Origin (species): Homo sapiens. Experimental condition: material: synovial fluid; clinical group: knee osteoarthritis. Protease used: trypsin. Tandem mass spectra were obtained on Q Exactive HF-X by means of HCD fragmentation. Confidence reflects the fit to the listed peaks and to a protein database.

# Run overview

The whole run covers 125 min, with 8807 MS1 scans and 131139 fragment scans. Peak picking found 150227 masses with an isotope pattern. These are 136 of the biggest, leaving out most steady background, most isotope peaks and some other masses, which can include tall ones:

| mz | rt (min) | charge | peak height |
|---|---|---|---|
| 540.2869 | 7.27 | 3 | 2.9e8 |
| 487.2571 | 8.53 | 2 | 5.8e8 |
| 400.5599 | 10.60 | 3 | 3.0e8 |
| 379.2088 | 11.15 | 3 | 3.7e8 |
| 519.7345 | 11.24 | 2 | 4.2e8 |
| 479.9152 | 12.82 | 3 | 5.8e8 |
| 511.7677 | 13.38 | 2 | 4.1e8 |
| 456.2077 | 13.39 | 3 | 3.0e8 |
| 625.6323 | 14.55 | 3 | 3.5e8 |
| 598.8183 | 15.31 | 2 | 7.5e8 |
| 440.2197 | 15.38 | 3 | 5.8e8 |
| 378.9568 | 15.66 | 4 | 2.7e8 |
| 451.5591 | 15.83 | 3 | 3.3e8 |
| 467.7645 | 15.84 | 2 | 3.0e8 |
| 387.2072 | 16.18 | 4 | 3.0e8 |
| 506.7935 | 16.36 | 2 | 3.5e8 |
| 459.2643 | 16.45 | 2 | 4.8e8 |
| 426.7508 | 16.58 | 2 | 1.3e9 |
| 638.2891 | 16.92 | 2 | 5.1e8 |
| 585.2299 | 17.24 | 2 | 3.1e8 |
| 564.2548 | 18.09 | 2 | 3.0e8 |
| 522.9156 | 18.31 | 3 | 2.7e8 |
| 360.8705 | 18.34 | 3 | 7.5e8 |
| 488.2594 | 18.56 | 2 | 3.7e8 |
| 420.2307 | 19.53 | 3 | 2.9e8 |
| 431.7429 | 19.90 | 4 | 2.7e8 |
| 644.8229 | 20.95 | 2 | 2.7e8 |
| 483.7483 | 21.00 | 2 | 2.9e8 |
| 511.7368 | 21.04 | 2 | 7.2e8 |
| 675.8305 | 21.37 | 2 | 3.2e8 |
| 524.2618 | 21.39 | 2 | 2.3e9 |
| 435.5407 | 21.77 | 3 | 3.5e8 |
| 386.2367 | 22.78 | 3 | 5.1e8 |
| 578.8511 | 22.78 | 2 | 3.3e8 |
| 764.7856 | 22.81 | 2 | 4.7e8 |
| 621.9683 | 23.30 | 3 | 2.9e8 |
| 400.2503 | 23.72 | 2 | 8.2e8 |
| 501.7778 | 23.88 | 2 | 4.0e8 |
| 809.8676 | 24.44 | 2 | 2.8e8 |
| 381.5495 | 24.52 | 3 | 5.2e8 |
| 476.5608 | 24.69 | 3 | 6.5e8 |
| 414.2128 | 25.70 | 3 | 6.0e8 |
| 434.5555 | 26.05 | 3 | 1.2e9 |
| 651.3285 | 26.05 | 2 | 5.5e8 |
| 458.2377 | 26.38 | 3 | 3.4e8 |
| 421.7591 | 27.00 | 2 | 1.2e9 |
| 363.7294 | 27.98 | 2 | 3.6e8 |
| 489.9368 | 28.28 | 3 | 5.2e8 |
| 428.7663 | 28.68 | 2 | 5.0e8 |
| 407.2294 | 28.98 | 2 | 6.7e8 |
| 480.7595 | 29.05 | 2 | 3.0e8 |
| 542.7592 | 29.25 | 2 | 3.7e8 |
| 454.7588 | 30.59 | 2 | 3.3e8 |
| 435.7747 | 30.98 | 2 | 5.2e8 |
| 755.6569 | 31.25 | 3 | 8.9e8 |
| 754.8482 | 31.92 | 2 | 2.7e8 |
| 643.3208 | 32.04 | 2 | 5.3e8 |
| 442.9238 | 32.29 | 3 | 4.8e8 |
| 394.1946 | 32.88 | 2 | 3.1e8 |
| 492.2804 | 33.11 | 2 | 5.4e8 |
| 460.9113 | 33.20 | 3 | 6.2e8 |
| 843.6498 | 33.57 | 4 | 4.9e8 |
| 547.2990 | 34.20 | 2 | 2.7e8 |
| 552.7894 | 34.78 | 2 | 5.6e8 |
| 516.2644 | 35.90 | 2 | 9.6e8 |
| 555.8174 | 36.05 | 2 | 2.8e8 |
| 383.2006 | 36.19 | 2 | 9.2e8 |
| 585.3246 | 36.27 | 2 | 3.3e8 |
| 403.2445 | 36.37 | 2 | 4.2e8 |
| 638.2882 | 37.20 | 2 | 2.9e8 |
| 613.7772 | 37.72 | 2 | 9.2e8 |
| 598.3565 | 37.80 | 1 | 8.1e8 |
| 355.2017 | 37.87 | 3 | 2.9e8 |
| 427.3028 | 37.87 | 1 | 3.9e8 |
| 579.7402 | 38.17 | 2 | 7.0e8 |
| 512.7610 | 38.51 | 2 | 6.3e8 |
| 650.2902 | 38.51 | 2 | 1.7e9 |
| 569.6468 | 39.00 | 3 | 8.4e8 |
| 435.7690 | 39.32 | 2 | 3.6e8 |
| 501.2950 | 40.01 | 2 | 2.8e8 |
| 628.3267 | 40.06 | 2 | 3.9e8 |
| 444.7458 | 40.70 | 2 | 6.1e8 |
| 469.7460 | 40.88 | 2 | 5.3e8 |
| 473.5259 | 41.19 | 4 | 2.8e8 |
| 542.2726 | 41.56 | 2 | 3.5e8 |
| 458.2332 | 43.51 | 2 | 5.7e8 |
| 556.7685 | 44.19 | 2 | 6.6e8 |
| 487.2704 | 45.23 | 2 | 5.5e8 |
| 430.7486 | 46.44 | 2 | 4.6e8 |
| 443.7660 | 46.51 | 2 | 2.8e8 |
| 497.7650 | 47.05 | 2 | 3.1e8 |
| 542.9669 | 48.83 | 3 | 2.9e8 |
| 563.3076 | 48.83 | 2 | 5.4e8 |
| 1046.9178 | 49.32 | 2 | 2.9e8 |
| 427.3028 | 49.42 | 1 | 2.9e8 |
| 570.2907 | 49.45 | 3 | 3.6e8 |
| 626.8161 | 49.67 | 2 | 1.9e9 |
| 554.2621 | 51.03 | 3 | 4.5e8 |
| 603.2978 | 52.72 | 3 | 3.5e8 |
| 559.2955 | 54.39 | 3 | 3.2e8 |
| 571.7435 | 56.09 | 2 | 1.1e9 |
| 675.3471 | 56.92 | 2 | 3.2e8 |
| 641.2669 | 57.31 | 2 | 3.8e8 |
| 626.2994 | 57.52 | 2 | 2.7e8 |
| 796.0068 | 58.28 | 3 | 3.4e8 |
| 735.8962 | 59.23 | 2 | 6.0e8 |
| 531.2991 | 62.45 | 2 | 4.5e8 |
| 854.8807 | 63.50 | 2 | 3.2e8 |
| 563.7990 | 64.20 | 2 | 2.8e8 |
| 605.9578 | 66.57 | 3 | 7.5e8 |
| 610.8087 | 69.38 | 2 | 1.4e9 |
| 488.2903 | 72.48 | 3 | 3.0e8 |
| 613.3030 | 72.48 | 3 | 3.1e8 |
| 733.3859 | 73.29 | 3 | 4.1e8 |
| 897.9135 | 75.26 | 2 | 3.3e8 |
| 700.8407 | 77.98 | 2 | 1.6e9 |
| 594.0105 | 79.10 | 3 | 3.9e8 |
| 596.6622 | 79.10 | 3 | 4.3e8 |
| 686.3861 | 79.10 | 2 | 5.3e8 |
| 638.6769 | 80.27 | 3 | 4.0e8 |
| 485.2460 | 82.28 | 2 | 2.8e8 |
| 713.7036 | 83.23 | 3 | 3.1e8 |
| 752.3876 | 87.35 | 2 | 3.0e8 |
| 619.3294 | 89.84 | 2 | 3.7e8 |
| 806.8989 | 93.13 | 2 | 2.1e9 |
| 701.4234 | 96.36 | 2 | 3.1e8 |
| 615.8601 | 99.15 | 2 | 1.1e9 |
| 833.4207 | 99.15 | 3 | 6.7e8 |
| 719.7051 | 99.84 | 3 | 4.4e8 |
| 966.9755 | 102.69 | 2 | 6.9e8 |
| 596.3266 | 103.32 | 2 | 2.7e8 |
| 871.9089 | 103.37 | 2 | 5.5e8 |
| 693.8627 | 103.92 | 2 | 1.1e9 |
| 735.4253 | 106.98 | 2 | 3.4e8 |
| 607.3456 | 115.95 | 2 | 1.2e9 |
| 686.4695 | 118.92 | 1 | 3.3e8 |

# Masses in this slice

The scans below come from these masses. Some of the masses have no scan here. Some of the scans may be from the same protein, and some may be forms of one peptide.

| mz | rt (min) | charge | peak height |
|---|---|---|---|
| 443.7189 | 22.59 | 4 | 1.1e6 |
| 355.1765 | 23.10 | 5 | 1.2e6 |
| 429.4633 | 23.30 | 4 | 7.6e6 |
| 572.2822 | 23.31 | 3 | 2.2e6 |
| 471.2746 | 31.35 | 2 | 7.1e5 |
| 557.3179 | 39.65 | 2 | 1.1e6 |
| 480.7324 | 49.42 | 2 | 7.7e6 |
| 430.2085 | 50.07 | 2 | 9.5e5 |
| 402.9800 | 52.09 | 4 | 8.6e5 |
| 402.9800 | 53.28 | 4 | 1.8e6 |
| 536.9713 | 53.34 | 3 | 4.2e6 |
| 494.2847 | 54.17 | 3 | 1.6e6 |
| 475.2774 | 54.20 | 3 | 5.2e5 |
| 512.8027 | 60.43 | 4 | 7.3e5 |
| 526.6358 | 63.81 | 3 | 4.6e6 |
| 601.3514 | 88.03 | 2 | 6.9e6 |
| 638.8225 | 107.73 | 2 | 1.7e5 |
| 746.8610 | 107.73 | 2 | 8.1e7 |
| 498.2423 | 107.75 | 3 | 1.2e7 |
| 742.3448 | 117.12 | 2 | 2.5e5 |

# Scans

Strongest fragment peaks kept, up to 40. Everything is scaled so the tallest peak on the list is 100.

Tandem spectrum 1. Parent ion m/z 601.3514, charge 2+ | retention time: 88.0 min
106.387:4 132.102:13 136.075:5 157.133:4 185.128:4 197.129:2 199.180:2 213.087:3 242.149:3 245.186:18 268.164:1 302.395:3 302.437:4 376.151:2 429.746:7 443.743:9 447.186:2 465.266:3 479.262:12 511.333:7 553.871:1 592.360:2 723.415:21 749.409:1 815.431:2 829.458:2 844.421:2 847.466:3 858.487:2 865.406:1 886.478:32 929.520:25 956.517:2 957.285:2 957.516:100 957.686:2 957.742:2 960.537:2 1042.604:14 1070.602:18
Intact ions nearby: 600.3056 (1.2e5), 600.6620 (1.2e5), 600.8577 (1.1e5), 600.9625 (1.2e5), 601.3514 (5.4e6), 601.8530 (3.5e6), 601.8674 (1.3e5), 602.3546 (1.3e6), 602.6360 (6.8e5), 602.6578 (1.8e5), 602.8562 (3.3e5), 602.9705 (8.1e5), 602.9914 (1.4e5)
Interpreted peaks: 132.102 = y1, 245.186 = y2, 847.466 = y7, 242.149 = b3, 511.333 = b5, 723.415 = b7, 886.478 = b8, 443.743 = b8(2+), 957.516 = b9, 479.262 = b9(2+), 1070.602 = b10, 829.458 = y7-H2O, 858.487 = a8, 929.520 = a9, 1042.604 = a10, 157.133 = internal-AL-CO, 185.128 = internal-AL, 213.087 = internal-PD, 376.151 = internal-PDY, 447.186 = internal-PDYA, 136.075 = immonium Y
Top candidate: AGLLRPDYALL 99%
From: N-acetylmuramoyl-L-alanine amidase (PGLYRP2, Q96PD5)

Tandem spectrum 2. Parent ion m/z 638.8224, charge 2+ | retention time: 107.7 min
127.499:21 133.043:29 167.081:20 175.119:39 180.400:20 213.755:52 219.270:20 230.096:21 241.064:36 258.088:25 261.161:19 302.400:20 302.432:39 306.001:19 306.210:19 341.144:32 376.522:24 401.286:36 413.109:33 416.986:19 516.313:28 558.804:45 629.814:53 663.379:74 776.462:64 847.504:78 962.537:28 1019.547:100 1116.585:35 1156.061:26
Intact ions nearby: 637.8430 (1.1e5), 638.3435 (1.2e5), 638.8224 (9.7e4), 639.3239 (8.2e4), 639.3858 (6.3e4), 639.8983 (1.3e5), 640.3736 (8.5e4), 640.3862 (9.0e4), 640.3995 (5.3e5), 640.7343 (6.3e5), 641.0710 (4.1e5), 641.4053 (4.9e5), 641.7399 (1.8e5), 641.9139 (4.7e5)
Interpreted peaks: 175.119 = y1, 401.286 = y3, 516.313 = y4, 663.379 = y5, 776.462 = y6, 847.504 = y7, 962.537 = y8, 1019.547 = y9, 1116.585 = y10, 558.804 = y10(2+), 258.088 = b2, 133.043 = a1, 230.096 = a2, 629.814 = precursor-H2O(2+), 261.161 = internal-LF, 341.144 = internal-PGDA
Top candidate: C[Carbamidomethyl]PGDALFDLLR 99%
From: N-acetylmuramoyl-L-alanine amidase (PGLYRP2, Q96PD5)

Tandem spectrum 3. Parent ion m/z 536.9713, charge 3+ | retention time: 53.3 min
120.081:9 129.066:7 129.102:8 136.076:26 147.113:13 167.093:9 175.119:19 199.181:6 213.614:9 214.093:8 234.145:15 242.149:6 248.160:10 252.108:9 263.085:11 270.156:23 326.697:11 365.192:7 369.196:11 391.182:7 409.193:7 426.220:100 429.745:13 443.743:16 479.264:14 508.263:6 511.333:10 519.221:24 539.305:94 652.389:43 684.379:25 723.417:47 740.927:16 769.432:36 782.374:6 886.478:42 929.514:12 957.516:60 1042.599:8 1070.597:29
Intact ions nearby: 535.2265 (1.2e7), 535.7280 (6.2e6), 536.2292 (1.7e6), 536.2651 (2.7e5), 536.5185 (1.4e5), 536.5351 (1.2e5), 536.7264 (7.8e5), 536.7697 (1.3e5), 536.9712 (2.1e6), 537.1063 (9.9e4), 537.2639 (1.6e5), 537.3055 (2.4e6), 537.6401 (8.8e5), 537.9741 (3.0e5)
Compared with scan 1, this peptide measures about 407.20 Da heavier. Shared peaks include that scan's b3, b5, b7, b8, b8(2+), b9, b9(2+) and b10. Moved by the same mass: scan 1's y1 to 539.305 (y4 here), y2 to 652.389 (y5 here).
Interpreted peaks: 175.119 = y1, 369.196 = y2, 426.220 = y3, 213.614 = y3(2+), 539.305 = y4, 270.156 = y4(2+), 652.389 = y5, 326.697 = y5(2+), 684.379 = y11(2+), 740.927 = y12(2+), 769.432 = y13(2+), 129.066 = b2, 242.149 = b3, 511.333 = b5, 723.417 = b7, 886.478 = b8, 443.743 = b8(2+), 957.516 = b9, 479.264 = b9(2+), 1070.597 = b10, 409.193 = y3-NH3, 929.514 = a9, 1042.599 = a10, 252.108 = internal-GH[Carbamidomethyl], 365.192 = internal-LGH[Carbamidomethyl], 136.076 = immonium Y
Top candidate: AGLLRPDYALLGH[Carbamidomethyl]R 90%
From: N-acetylmuramoyl-L-alanine amidase (PGLYRP2, Q96PD5)

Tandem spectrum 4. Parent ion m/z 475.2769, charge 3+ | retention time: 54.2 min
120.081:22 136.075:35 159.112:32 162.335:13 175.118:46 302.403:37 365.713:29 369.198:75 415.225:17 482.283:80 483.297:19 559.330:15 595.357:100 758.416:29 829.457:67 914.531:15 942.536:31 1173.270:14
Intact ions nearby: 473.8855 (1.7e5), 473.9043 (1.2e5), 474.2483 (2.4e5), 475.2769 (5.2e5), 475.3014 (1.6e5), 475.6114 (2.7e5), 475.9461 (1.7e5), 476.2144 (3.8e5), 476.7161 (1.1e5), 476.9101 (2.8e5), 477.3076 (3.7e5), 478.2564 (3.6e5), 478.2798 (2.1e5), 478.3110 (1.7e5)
Interpreted peaks: 175.118 = y1, 369.198 = y3, 482.283 = y4, 595.357 = b5, 758.416 = b6, 829.457 = b7, 415.225 = b7(2+), 942.536 = b8, 136.075 = immonium Y
Top candidate: LLRPDYALLGHR 99%
From: N-acetylmuramoyl-L-alanine amidase (PGLYRP2, Q96PD5)

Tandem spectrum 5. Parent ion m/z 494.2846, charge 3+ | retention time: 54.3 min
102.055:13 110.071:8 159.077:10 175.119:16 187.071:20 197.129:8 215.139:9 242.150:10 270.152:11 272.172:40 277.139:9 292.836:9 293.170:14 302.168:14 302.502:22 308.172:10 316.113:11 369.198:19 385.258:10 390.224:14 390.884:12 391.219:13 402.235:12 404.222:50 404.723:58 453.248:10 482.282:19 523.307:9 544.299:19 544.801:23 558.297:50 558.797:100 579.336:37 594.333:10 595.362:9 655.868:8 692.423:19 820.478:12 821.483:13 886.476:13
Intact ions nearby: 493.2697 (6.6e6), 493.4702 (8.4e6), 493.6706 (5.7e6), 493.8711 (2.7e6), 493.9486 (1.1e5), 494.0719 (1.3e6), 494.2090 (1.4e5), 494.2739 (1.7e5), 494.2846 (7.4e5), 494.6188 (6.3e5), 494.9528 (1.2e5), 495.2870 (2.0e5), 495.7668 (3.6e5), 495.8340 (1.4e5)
Relative to scan 4, the neutral mass is about 57.02 Da heavier. The peaks in common include scan 4's y1, y3 and y4. Shifted by that mass: scan 4's b7 to 886.476 (b8 here).
Interpreted peaks: 175.119 = y1, 369.198 = y3, 482.282 = y4, 595.362 = y5, 655.868 = y11(2+), 886.476 = b8, 110.071 = immonium H
Top candidate: GLLRPDYALLGHR 90%
From: N-acetylmuramoyl-L-alanine amidase (PGLYRP2, Q96PD5)

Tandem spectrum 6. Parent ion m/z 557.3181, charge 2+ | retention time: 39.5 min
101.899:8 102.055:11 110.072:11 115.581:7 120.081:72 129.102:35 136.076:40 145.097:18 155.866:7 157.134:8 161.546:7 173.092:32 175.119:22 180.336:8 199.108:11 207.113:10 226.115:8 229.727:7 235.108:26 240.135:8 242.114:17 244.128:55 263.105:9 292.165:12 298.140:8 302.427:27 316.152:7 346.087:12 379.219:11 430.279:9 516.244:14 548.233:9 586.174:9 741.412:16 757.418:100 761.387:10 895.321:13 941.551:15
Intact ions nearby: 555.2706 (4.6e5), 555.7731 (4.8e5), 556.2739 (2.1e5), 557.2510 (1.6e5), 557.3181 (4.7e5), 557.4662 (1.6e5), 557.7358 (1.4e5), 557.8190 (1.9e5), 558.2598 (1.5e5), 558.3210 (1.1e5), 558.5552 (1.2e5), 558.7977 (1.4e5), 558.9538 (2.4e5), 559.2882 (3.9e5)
Interpreted peaks: 175.119 = y1, 430.279 = y4, 757.418 = y7, 379.219 = y7(2+), 941.551 = y9, 173.092 = b2, 244.128 = b3, 226.115 = b3-H2O, 145.097 = a2, 102.055 = immonium E
Top candidate: TAALPTEAALR 99%
From: N-acetylmuramoyl-L-alanine amidase (PGLYRP2, Q96PD5)

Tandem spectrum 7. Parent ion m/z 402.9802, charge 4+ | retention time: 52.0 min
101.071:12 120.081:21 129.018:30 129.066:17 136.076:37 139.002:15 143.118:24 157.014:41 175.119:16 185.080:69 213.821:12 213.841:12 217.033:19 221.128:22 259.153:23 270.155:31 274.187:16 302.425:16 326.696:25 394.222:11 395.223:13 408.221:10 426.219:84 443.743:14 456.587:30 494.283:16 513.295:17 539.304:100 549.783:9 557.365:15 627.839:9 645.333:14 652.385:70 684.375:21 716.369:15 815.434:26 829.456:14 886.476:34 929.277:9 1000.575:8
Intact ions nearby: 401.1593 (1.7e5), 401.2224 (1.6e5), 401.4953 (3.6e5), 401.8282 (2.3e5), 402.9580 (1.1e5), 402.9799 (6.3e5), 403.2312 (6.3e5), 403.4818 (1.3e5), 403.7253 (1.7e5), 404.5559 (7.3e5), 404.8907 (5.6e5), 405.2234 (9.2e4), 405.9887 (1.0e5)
Same neutral mass as scan 3, at another charge. Recurring here: that scan's b8(2+), y1, y3, y4, y4(2+), y5, y5(2+) and y11(2+).
Interpreted peaks: 175.119 = y1, 426.219 = y3, 539.304 = y4, 270.155 = y4(2+), 652.385 = y5, 326.696 = y5(2+), 549.783 = y9(2+), 627.839 = y10(2+), 684.375 = y11(2+), 456.587 = y11(3+), 494.283 = y12(3+), 513.295 = y13(3+), 129.066 = b2, 886.476 = b8, 443.743 = b8(2+), 101.071 = a2, 136.076 = immonium Y
Top candidate: AGLLRPDYALLGH[Carbamidomethyl]R 75%; something unlisted 25%
From: N-acetylmuramoyl-L-alanine amidase (PGLYRP2, Q96PD5), if the peptide is right

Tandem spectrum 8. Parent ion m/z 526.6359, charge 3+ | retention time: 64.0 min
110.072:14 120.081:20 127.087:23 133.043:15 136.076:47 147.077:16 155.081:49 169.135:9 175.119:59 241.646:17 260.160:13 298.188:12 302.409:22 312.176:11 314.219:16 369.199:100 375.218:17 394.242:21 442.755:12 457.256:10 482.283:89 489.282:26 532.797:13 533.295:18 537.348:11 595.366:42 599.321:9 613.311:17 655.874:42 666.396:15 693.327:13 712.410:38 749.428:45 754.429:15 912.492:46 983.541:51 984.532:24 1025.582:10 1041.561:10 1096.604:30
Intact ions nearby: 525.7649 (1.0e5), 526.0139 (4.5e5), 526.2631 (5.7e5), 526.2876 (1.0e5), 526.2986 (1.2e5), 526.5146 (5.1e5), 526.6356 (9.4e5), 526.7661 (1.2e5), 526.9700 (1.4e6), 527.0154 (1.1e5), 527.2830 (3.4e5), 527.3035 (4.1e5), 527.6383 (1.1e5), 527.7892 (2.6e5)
Against scan 5, this peptide measures about 97.05 Da heavier. Recurring here: scan 5's y1, y3, y4, y5 and y11(2+). Moved by the same mass: that scan's b8 to 983.541 (b9 here).
Interpreted peaks: 175.119 = y1, 312.176 = y2, 369.199 = y3, 482.283 = y4, 241.646 = y4(2+), 595.366 = y5, 298.188 = y5(2+), 666.396 = y6, 1041.561 = y9, 599.321 = y10(2+), 655.874 = y11(2+), 712.410 = y12(2+), 155.081 = b2, 537.348 = b5, 749.428 = b7, 375.218 = b7(2+), 912.492 = b8, 983.541 = b9, 1096.604 = b10, 127.087 = a2, 110.072 = immonium H, 136.076 = immonium Y
Top candidate: [Delta:H(2)C(2)]-AGLLRPDYALLGHR 80%; something unlisted 20%
From: N-acetylmuramoyl-L-alanine amidase (PGLYRP2, Q96PD5), if the peptide is right

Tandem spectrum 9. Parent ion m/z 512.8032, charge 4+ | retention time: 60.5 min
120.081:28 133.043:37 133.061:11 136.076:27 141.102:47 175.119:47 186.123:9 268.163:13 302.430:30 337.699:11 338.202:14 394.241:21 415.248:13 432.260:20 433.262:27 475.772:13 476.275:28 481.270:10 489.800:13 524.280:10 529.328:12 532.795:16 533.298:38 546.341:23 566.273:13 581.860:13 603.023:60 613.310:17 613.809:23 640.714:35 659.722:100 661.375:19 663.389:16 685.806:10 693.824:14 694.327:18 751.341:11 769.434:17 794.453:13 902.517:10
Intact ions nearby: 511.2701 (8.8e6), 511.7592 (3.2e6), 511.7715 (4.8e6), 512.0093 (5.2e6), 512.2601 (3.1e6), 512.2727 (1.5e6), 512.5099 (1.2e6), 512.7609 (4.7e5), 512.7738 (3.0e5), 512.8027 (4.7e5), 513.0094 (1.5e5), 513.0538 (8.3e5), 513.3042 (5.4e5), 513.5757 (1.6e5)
Compared with scan 3, this peptide measures about 439.29 Da heavier. Recurring here: that scan's y1. Moved by the same mass, divided by the ion's charge: scan 3's y3(2+) to 433.262 (y7(2+) here), y4(2+) to 489.800 (y8(2+) here), y5(2+) to 546.341 (y9(2+) here).
Interpreted peaks: 175.119 = y1, 433.262 = y7(2+), 489.800 = y8(2+), 546.341 = y9(2+), 581.860 = y10(2+), 663.389 = y11(2+), 769.434 = y13(2+), 603.023 = y15(3+), 640.714 = y16(3+), 659.722 = y17(3+), 136.076 = immonium Y
Top candidate: AGLLRPDYALLGHRQLVR 99%
From: N-acetylmuramoyl-L-alanine amidase (PGLYRP2, Q96PD5)

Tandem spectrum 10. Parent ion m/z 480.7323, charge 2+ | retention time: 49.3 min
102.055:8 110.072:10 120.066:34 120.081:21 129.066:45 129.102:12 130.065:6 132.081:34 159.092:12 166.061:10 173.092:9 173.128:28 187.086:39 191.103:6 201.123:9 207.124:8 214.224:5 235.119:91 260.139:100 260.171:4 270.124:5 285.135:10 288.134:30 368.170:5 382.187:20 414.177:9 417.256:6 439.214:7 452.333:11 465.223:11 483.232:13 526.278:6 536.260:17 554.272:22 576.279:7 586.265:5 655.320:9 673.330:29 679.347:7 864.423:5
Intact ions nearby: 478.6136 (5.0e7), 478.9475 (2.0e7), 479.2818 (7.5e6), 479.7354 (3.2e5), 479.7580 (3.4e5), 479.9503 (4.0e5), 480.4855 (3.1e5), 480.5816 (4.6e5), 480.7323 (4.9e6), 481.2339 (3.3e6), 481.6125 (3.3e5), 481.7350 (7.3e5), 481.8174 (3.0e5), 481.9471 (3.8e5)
Interpreted peaks: 120.066 = y1, 191.103 = y2, 576.279 = y5, 673.330 = y6, 288.134 = b2, 102.055 = y1-H2O, 173.092 = y2-H2O, 655.320 = y6-H2O, 270.124 = b2-H2O, 260.139 = a2, 382.187 = internal-PHF, 483.232 = internal-PHFT, 554.272 = internal-PHFTA, 110.072 = immonium H, 120.081 = immonium F, 159.092 = immonium W
Top candidate: TWPHFTAT 99%
From: N-acetylmuramoyl-L-alanine amidase (PGLYRP2, Q96PD5)

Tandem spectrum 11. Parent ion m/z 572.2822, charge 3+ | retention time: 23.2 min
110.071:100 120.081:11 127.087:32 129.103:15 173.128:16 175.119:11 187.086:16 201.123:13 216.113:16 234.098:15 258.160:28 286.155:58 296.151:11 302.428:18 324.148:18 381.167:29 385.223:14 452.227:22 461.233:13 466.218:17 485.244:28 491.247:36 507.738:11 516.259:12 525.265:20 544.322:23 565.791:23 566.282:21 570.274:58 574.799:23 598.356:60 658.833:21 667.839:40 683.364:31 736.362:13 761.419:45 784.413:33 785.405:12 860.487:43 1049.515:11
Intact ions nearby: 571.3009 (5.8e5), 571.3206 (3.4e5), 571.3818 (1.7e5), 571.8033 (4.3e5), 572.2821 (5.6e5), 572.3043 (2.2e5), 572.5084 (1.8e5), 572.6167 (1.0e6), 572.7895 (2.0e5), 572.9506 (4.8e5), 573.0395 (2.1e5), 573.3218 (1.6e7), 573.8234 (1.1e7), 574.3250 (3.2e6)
Interpreted peaks: 175.119 = y1, 570.274 = y5, 683.364 = y6, 784.413 = y7, 461.233 = y8(2+), 1049.515 = y10, 525.265 = y10(2+), 574.799 = y11(2+), 667.839 = y12(2+), 736.362 = y13(2+), 491.247 = y13(3+), 381.167 = b3, 466.218 = b8(2+), 452.227 = y8-H2O(2+), 516.259 = y10-H2O(2+), 565.791 = y11-H2O(2+), 658.833 = y12-H2O(2+), 507.738 = b9-H2O(2+), 216.113 = a2, 566.282 = precursor-H2O(3+), 258.160 = internal-WV-CO, 286.155 = internal-WV, 296.151 = internal-WH-CO, 324.148 = internal-WH, 110.071 = immonium H
Top candidate: GWHWVGAHTLGHNSR 99%
From: N-acetylmuramoyl-L-alanine amidase (PGLYRP2, Q96PD5)

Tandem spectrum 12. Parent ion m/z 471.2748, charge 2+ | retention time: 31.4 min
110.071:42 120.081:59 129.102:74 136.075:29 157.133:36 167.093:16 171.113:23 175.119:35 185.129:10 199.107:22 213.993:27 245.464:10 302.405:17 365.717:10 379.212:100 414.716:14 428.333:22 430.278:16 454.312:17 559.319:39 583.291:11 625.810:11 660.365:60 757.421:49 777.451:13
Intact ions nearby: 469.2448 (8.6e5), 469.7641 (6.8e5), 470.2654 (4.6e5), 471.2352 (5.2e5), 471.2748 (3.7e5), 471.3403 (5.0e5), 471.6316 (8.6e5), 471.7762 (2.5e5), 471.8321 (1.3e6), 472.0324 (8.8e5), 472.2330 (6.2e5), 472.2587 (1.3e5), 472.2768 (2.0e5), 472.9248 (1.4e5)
Compared with scan 6, the neutral mass is about 172.09 Da lighter. Shared peaks include that scan's y1, y4, y7 and y7(2+).
Interpreted peaks: 175.119 = y1, 430.278 = y4, 559.319 = y5, 660.365 = y6, 757.421 = y7, 379.212 = y7(2+), 185.129 = b2, 157.133 = a2, 171.113 = internal-PT-CO, 199.107 = internal-PT
Top candidate: ALPTEAALR 99%
From: N-acetylmuramoyl-L-alanine amidase (PGLYRP2, Q96PD5)

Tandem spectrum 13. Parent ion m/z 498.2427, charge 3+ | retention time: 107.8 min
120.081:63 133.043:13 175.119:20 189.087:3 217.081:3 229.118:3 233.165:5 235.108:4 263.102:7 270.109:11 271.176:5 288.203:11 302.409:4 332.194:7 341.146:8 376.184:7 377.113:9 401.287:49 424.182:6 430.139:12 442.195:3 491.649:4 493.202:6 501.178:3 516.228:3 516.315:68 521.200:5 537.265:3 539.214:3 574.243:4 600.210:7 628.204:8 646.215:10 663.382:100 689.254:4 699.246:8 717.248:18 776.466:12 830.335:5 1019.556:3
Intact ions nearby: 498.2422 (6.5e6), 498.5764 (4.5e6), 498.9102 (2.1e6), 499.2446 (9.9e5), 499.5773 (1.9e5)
Against scan 2, the neutral mass is about 216.08 Da heavier. The two peak together, so the shorter may have broken off the longer in the ion source. Shared peaks include that scan's y1, y3, y4, y5, y6 and y9.
Interpreted peaks: 175.119 = y1, 288.203 = y2, 401.287 = y3, 516.315 = y4, 663.382 = y5, 332.194 = y5(2+), 776.466 = y6, 1019.556 = y9, 217.081 = b2, 377.113 = b3, 646.215 = b6, 717.248 = b7, 830.335 = b8, 271.176 = y2-NH3, 628.204 = b6-H2O, 699.246 = b7-H2O, 189.087 = a2, 689.254 = a7, 229.118 = internal-DL, 235.108 = internal-FD-CO, 263.102 = internal-FD, 270.109 = internal-PGD, 341.146 = internal-PGDA, 376.184 = internal-LFD, 430.139 = internal-DC[Carbamidomethyl]PG, 120.081 = immonium F, 133.043 = immonium C(cam)
Top candidate: TDC[Carbamidomethyl]PGDALFDLLR 99%
From: N-acetylmuramoyl-L-alanine amidase (PGLYRP2, Q96PD5)

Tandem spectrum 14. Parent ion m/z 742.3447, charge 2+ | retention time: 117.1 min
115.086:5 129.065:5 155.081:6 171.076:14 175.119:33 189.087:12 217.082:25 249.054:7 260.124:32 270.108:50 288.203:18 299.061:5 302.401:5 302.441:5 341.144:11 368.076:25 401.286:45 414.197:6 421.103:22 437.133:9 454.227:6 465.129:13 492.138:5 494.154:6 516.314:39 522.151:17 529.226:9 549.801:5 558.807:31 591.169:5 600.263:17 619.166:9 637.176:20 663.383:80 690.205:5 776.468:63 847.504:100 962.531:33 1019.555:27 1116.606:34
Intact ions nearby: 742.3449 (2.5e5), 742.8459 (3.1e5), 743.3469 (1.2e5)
Relative to scan 13, the neutral mass is about 9.03 Da lighter. The peaks in common include scan 13's b2, y1, y2, y3, y4, y5, y6 and y9. Shifted by that mass: scan 13's b3 to 368.076, b6 to 637.176.
Interpreted peaks: 175.119 = y1, 288.203 = y2, 401.286 = y3, 516.314 = y4, 663.383 = y5, 776.468 = y6, 847.504 = y7, 962.531 = y8, 1019.555 = y9, 1116.606 = y10, 558.807 = y10(2+), 217.082 = b2, 368.076 = b3, 465.129 = b4, 522.151 = b5, 637.176 = b6, 549.801 = y10-H2O(2+), 619.166 = b6-H2O, 690.205 = b7-H2O, 189.087 = a2, 437.133 = a4, 494.154 = a5, 155.081 = internal-PG, 249.054 = internal-C[Trioxidation]P, 270.108 = internal-PGD, 341.144 = internal-PGDA, 421.103 = internal-DC[Trioxidation]PG, 454.227 = internal-PGDAL
Top candidate: TDC[Trioxidation]PGDALFDLLR 90%
From: N-acetylmuramoyl-L-alanine amidase (PGLYRP2, Q96PD5)

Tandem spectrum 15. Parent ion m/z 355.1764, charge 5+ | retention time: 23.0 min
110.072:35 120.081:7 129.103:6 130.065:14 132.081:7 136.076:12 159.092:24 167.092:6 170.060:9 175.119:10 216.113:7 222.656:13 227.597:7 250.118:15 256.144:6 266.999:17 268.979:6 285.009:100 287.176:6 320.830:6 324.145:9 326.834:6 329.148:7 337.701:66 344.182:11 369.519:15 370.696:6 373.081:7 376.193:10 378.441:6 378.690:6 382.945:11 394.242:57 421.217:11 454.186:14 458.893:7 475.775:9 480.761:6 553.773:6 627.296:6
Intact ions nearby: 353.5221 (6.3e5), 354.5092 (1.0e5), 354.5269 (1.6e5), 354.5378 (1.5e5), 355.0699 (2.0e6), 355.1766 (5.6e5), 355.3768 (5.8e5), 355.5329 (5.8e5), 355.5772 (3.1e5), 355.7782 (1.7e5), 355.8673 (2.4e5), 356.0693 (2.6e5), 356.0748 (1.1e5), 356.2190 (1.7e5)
Against scan 11, this peptide measures about 57.02 Da heavier. The peaks in common include that scan's y1. Moved by the same mass, divided by the ion's charge: scan 11's y5 to 627.296, y10(2+) to 553.773.
Interpreted peaks: 175.119 = y1, 376.193 = y3, 627.296 = y5, 370.696 = y6(2+), 421.217 = y7(2+), 326.834 = y8(3+), 553.773 = y10(2+), 369.519 = y10(3+), 216.113 = a2, 110.072 = immonium H, 159.092 = immonium W
Top candidate: GWHWVGAHTLGH[Carbamidomethyl]NSR 70%; something unlisted 30%
From: N-acetylmuramoyl-L-alanine amidase (PGLYRP2, Q96PD5), if the peptide is right

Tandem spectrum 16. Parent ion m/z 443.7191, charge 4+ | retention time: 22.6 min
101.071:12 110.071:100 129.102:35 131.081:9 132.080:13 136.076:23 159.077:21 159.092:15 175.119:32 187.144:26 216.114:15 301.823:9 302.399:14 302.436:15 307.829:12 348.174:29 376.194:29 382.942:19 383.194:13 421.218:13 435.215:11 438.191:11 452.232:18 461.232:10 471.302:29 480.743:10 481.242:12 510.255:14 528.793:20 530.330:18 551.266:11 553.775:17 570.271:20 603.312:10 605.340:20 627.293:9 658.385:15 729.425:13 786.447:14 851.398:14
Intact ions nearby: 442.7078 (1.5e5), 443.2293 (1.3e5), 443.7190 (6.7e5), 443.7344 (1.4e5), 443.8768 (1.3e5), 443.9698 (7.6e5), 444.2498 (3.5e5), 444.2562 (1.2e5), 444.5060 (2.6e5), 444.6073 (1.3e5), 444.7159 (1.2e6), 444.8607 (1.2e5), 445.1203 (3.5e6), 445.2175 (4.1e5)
Relative to scan 11, this peptide measures about 57.02 Da heavier. Shared peaks include scan 11's y1. Shifted by that mass, divided by the ion's charge: scan 11's y5 to 627.293, y10(2+) to 553.775, y11(2+) to 603.312, y13(3+) to 510.255.
Interpreted peaks: 175.119 = y1, 376.194 = y3, 570.271 = y4, 627.293 = y5, 421.218 = y7(2+), 553.775 = y10(2+), 603.312 = y11(2+), 510.255 = y13(3+), 382.942 = y13(4+), 480.743 = y8-H2O(2+), 216.114 = a2, 110.071 = immonium H, 159.092 = immonium W, 383.194 = y13(4+) iso1
Top candidate: GWHWVGAHTLGH[Carbamidomethyl]NSR 70%; something unlisted 30%
From: N-acetylmuramoyl-L-alanine amidase (PGLYRP2, Q96PD5), if the peptide is right

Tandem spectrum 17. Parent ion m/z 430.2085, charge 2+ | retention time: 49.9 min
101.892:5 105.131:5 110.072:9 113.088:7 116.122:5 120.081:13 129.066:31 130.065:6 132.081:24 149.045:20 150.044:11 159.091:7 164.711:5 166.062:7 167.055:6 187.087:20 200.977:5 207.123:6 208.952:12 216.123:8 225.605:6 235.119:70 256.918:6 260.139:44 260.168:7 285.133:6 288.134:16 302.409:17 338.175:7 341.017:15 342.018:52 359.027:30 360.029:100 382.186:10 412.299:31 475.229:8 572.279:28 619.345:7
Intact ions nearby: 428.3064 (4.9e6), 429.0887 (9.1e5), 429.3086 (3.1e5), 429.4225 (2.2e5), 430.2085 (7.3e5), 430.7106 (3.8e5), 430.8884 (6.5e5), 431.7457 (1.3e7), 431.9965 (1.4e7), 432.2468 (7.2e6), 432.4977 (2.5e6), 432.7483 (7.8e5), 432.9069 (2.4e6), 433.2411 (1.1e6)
Compared with scan 10, this peptide measures about 101.05 Da lighter. The peaks in common include scan 10's b2. Moved by the same mass: scan 10's y5 to 475.229 (y4 here), y6 to 572.279 (y5 here).
Interpreted peaks: 338.175 = y3, 475.229 = y4, 572.279 = y5, 288.134 = b2, 260.139 = a2, 110.072 = immonium H, 120.081 = immonium F, 159.091 = immonium W
Top candidate: TWPHFTA 50%; something unlisted 50%
From: N-acetylmuramoyl-L-alanine amidase (PGLYRP2, Q96PD5), if the peptide is right

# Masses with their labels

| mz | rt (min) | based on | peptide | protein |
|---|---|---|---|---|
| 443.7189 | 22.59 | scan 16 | GWHWVGAHTLGH[Carbamidomethyl]NSR (uncertain) | PGLYRP2, if the peptide is right |
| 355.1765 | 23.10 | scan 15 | GWHWVGAHTLGH[Carbamidomethyl]NSR (uncertain) | PGLYRP2, if the peptide is right |
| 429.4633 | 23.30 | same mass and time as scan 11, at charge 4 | GWHWVGAHTLGHNSR | PGLYRP2 |
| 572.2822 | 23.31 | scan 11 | GWHWVGAHTLGHNSR | PGLYRP2 |
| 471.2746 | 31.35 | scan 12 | ALPTEAALR | PGLYRP2 |
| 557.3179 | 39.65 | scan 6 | TAALPTEAALR | PGLYRP2 |
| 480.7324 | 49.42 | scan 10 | TWPHFTAT | PGLYRP2 |
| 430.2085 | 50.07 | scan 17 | TWPHFTA (uncertain) | PGLYRP2, if the peptide is right |
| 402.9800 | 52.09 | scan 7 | AGLLRPDYALLGH[Carbamidomethyl]R (uncertain) | PGLYRP2, if the peptide is right |
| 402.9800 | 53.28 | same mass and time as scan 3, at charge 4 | AGLLRPDYALLGH[Carbamidomethyl]R | PGLYRP2 |
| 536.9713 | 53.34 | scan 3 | AGLLRPDYALLGH[Carbamidomethyl]R | PGLYRP2 |
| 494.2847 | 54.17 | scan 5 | GLLRPDYALLGHR | PGLYRP2 |
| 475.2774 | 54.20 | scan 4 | LLRPDYALLGHR | PGLYRP2 |
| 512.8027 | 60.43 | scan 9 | AGLLRPDYALLGHRQLVR | PGLYRP2 |
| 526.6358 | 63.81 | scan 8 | [Delta:H(2)C(2)]-AGLLRPDYALLGHR (uncertain) | PGLYRP2, if the peptide is right |
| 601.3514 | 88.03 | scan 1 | AGLLRPDYALL | PGLYRP2 |
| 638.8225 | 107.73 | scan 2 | C[Carbamidomethyl]PGDALFDLLR | PGLYRP2 |
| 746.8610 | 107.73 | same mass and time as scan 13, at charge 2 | TDC[Carbamidomethyl]PGDALFDLLR | PGLYRP2 |
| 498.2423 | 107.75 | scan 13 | TDC[Carbamidomethyl]PGDALFDLLR | PGLYRP2 |
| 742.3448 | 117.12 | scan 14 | TDC[Trioxidation]PGDALFDLLR | PGLYRP2 |

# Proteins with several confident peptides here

- Scans 1, 2, 3, 4, 5, 6, 9, 10, 11, 12, 13 and 14: 11 peptides of N-acetylmuramoyl-L-alanine amidase (PGLYRP2, Q96PD5). These scans cover residues 462-476, 487-497 and 510-548 of its 576 residues. Scans 7, 8, 15, 16 and 17 may belong here too.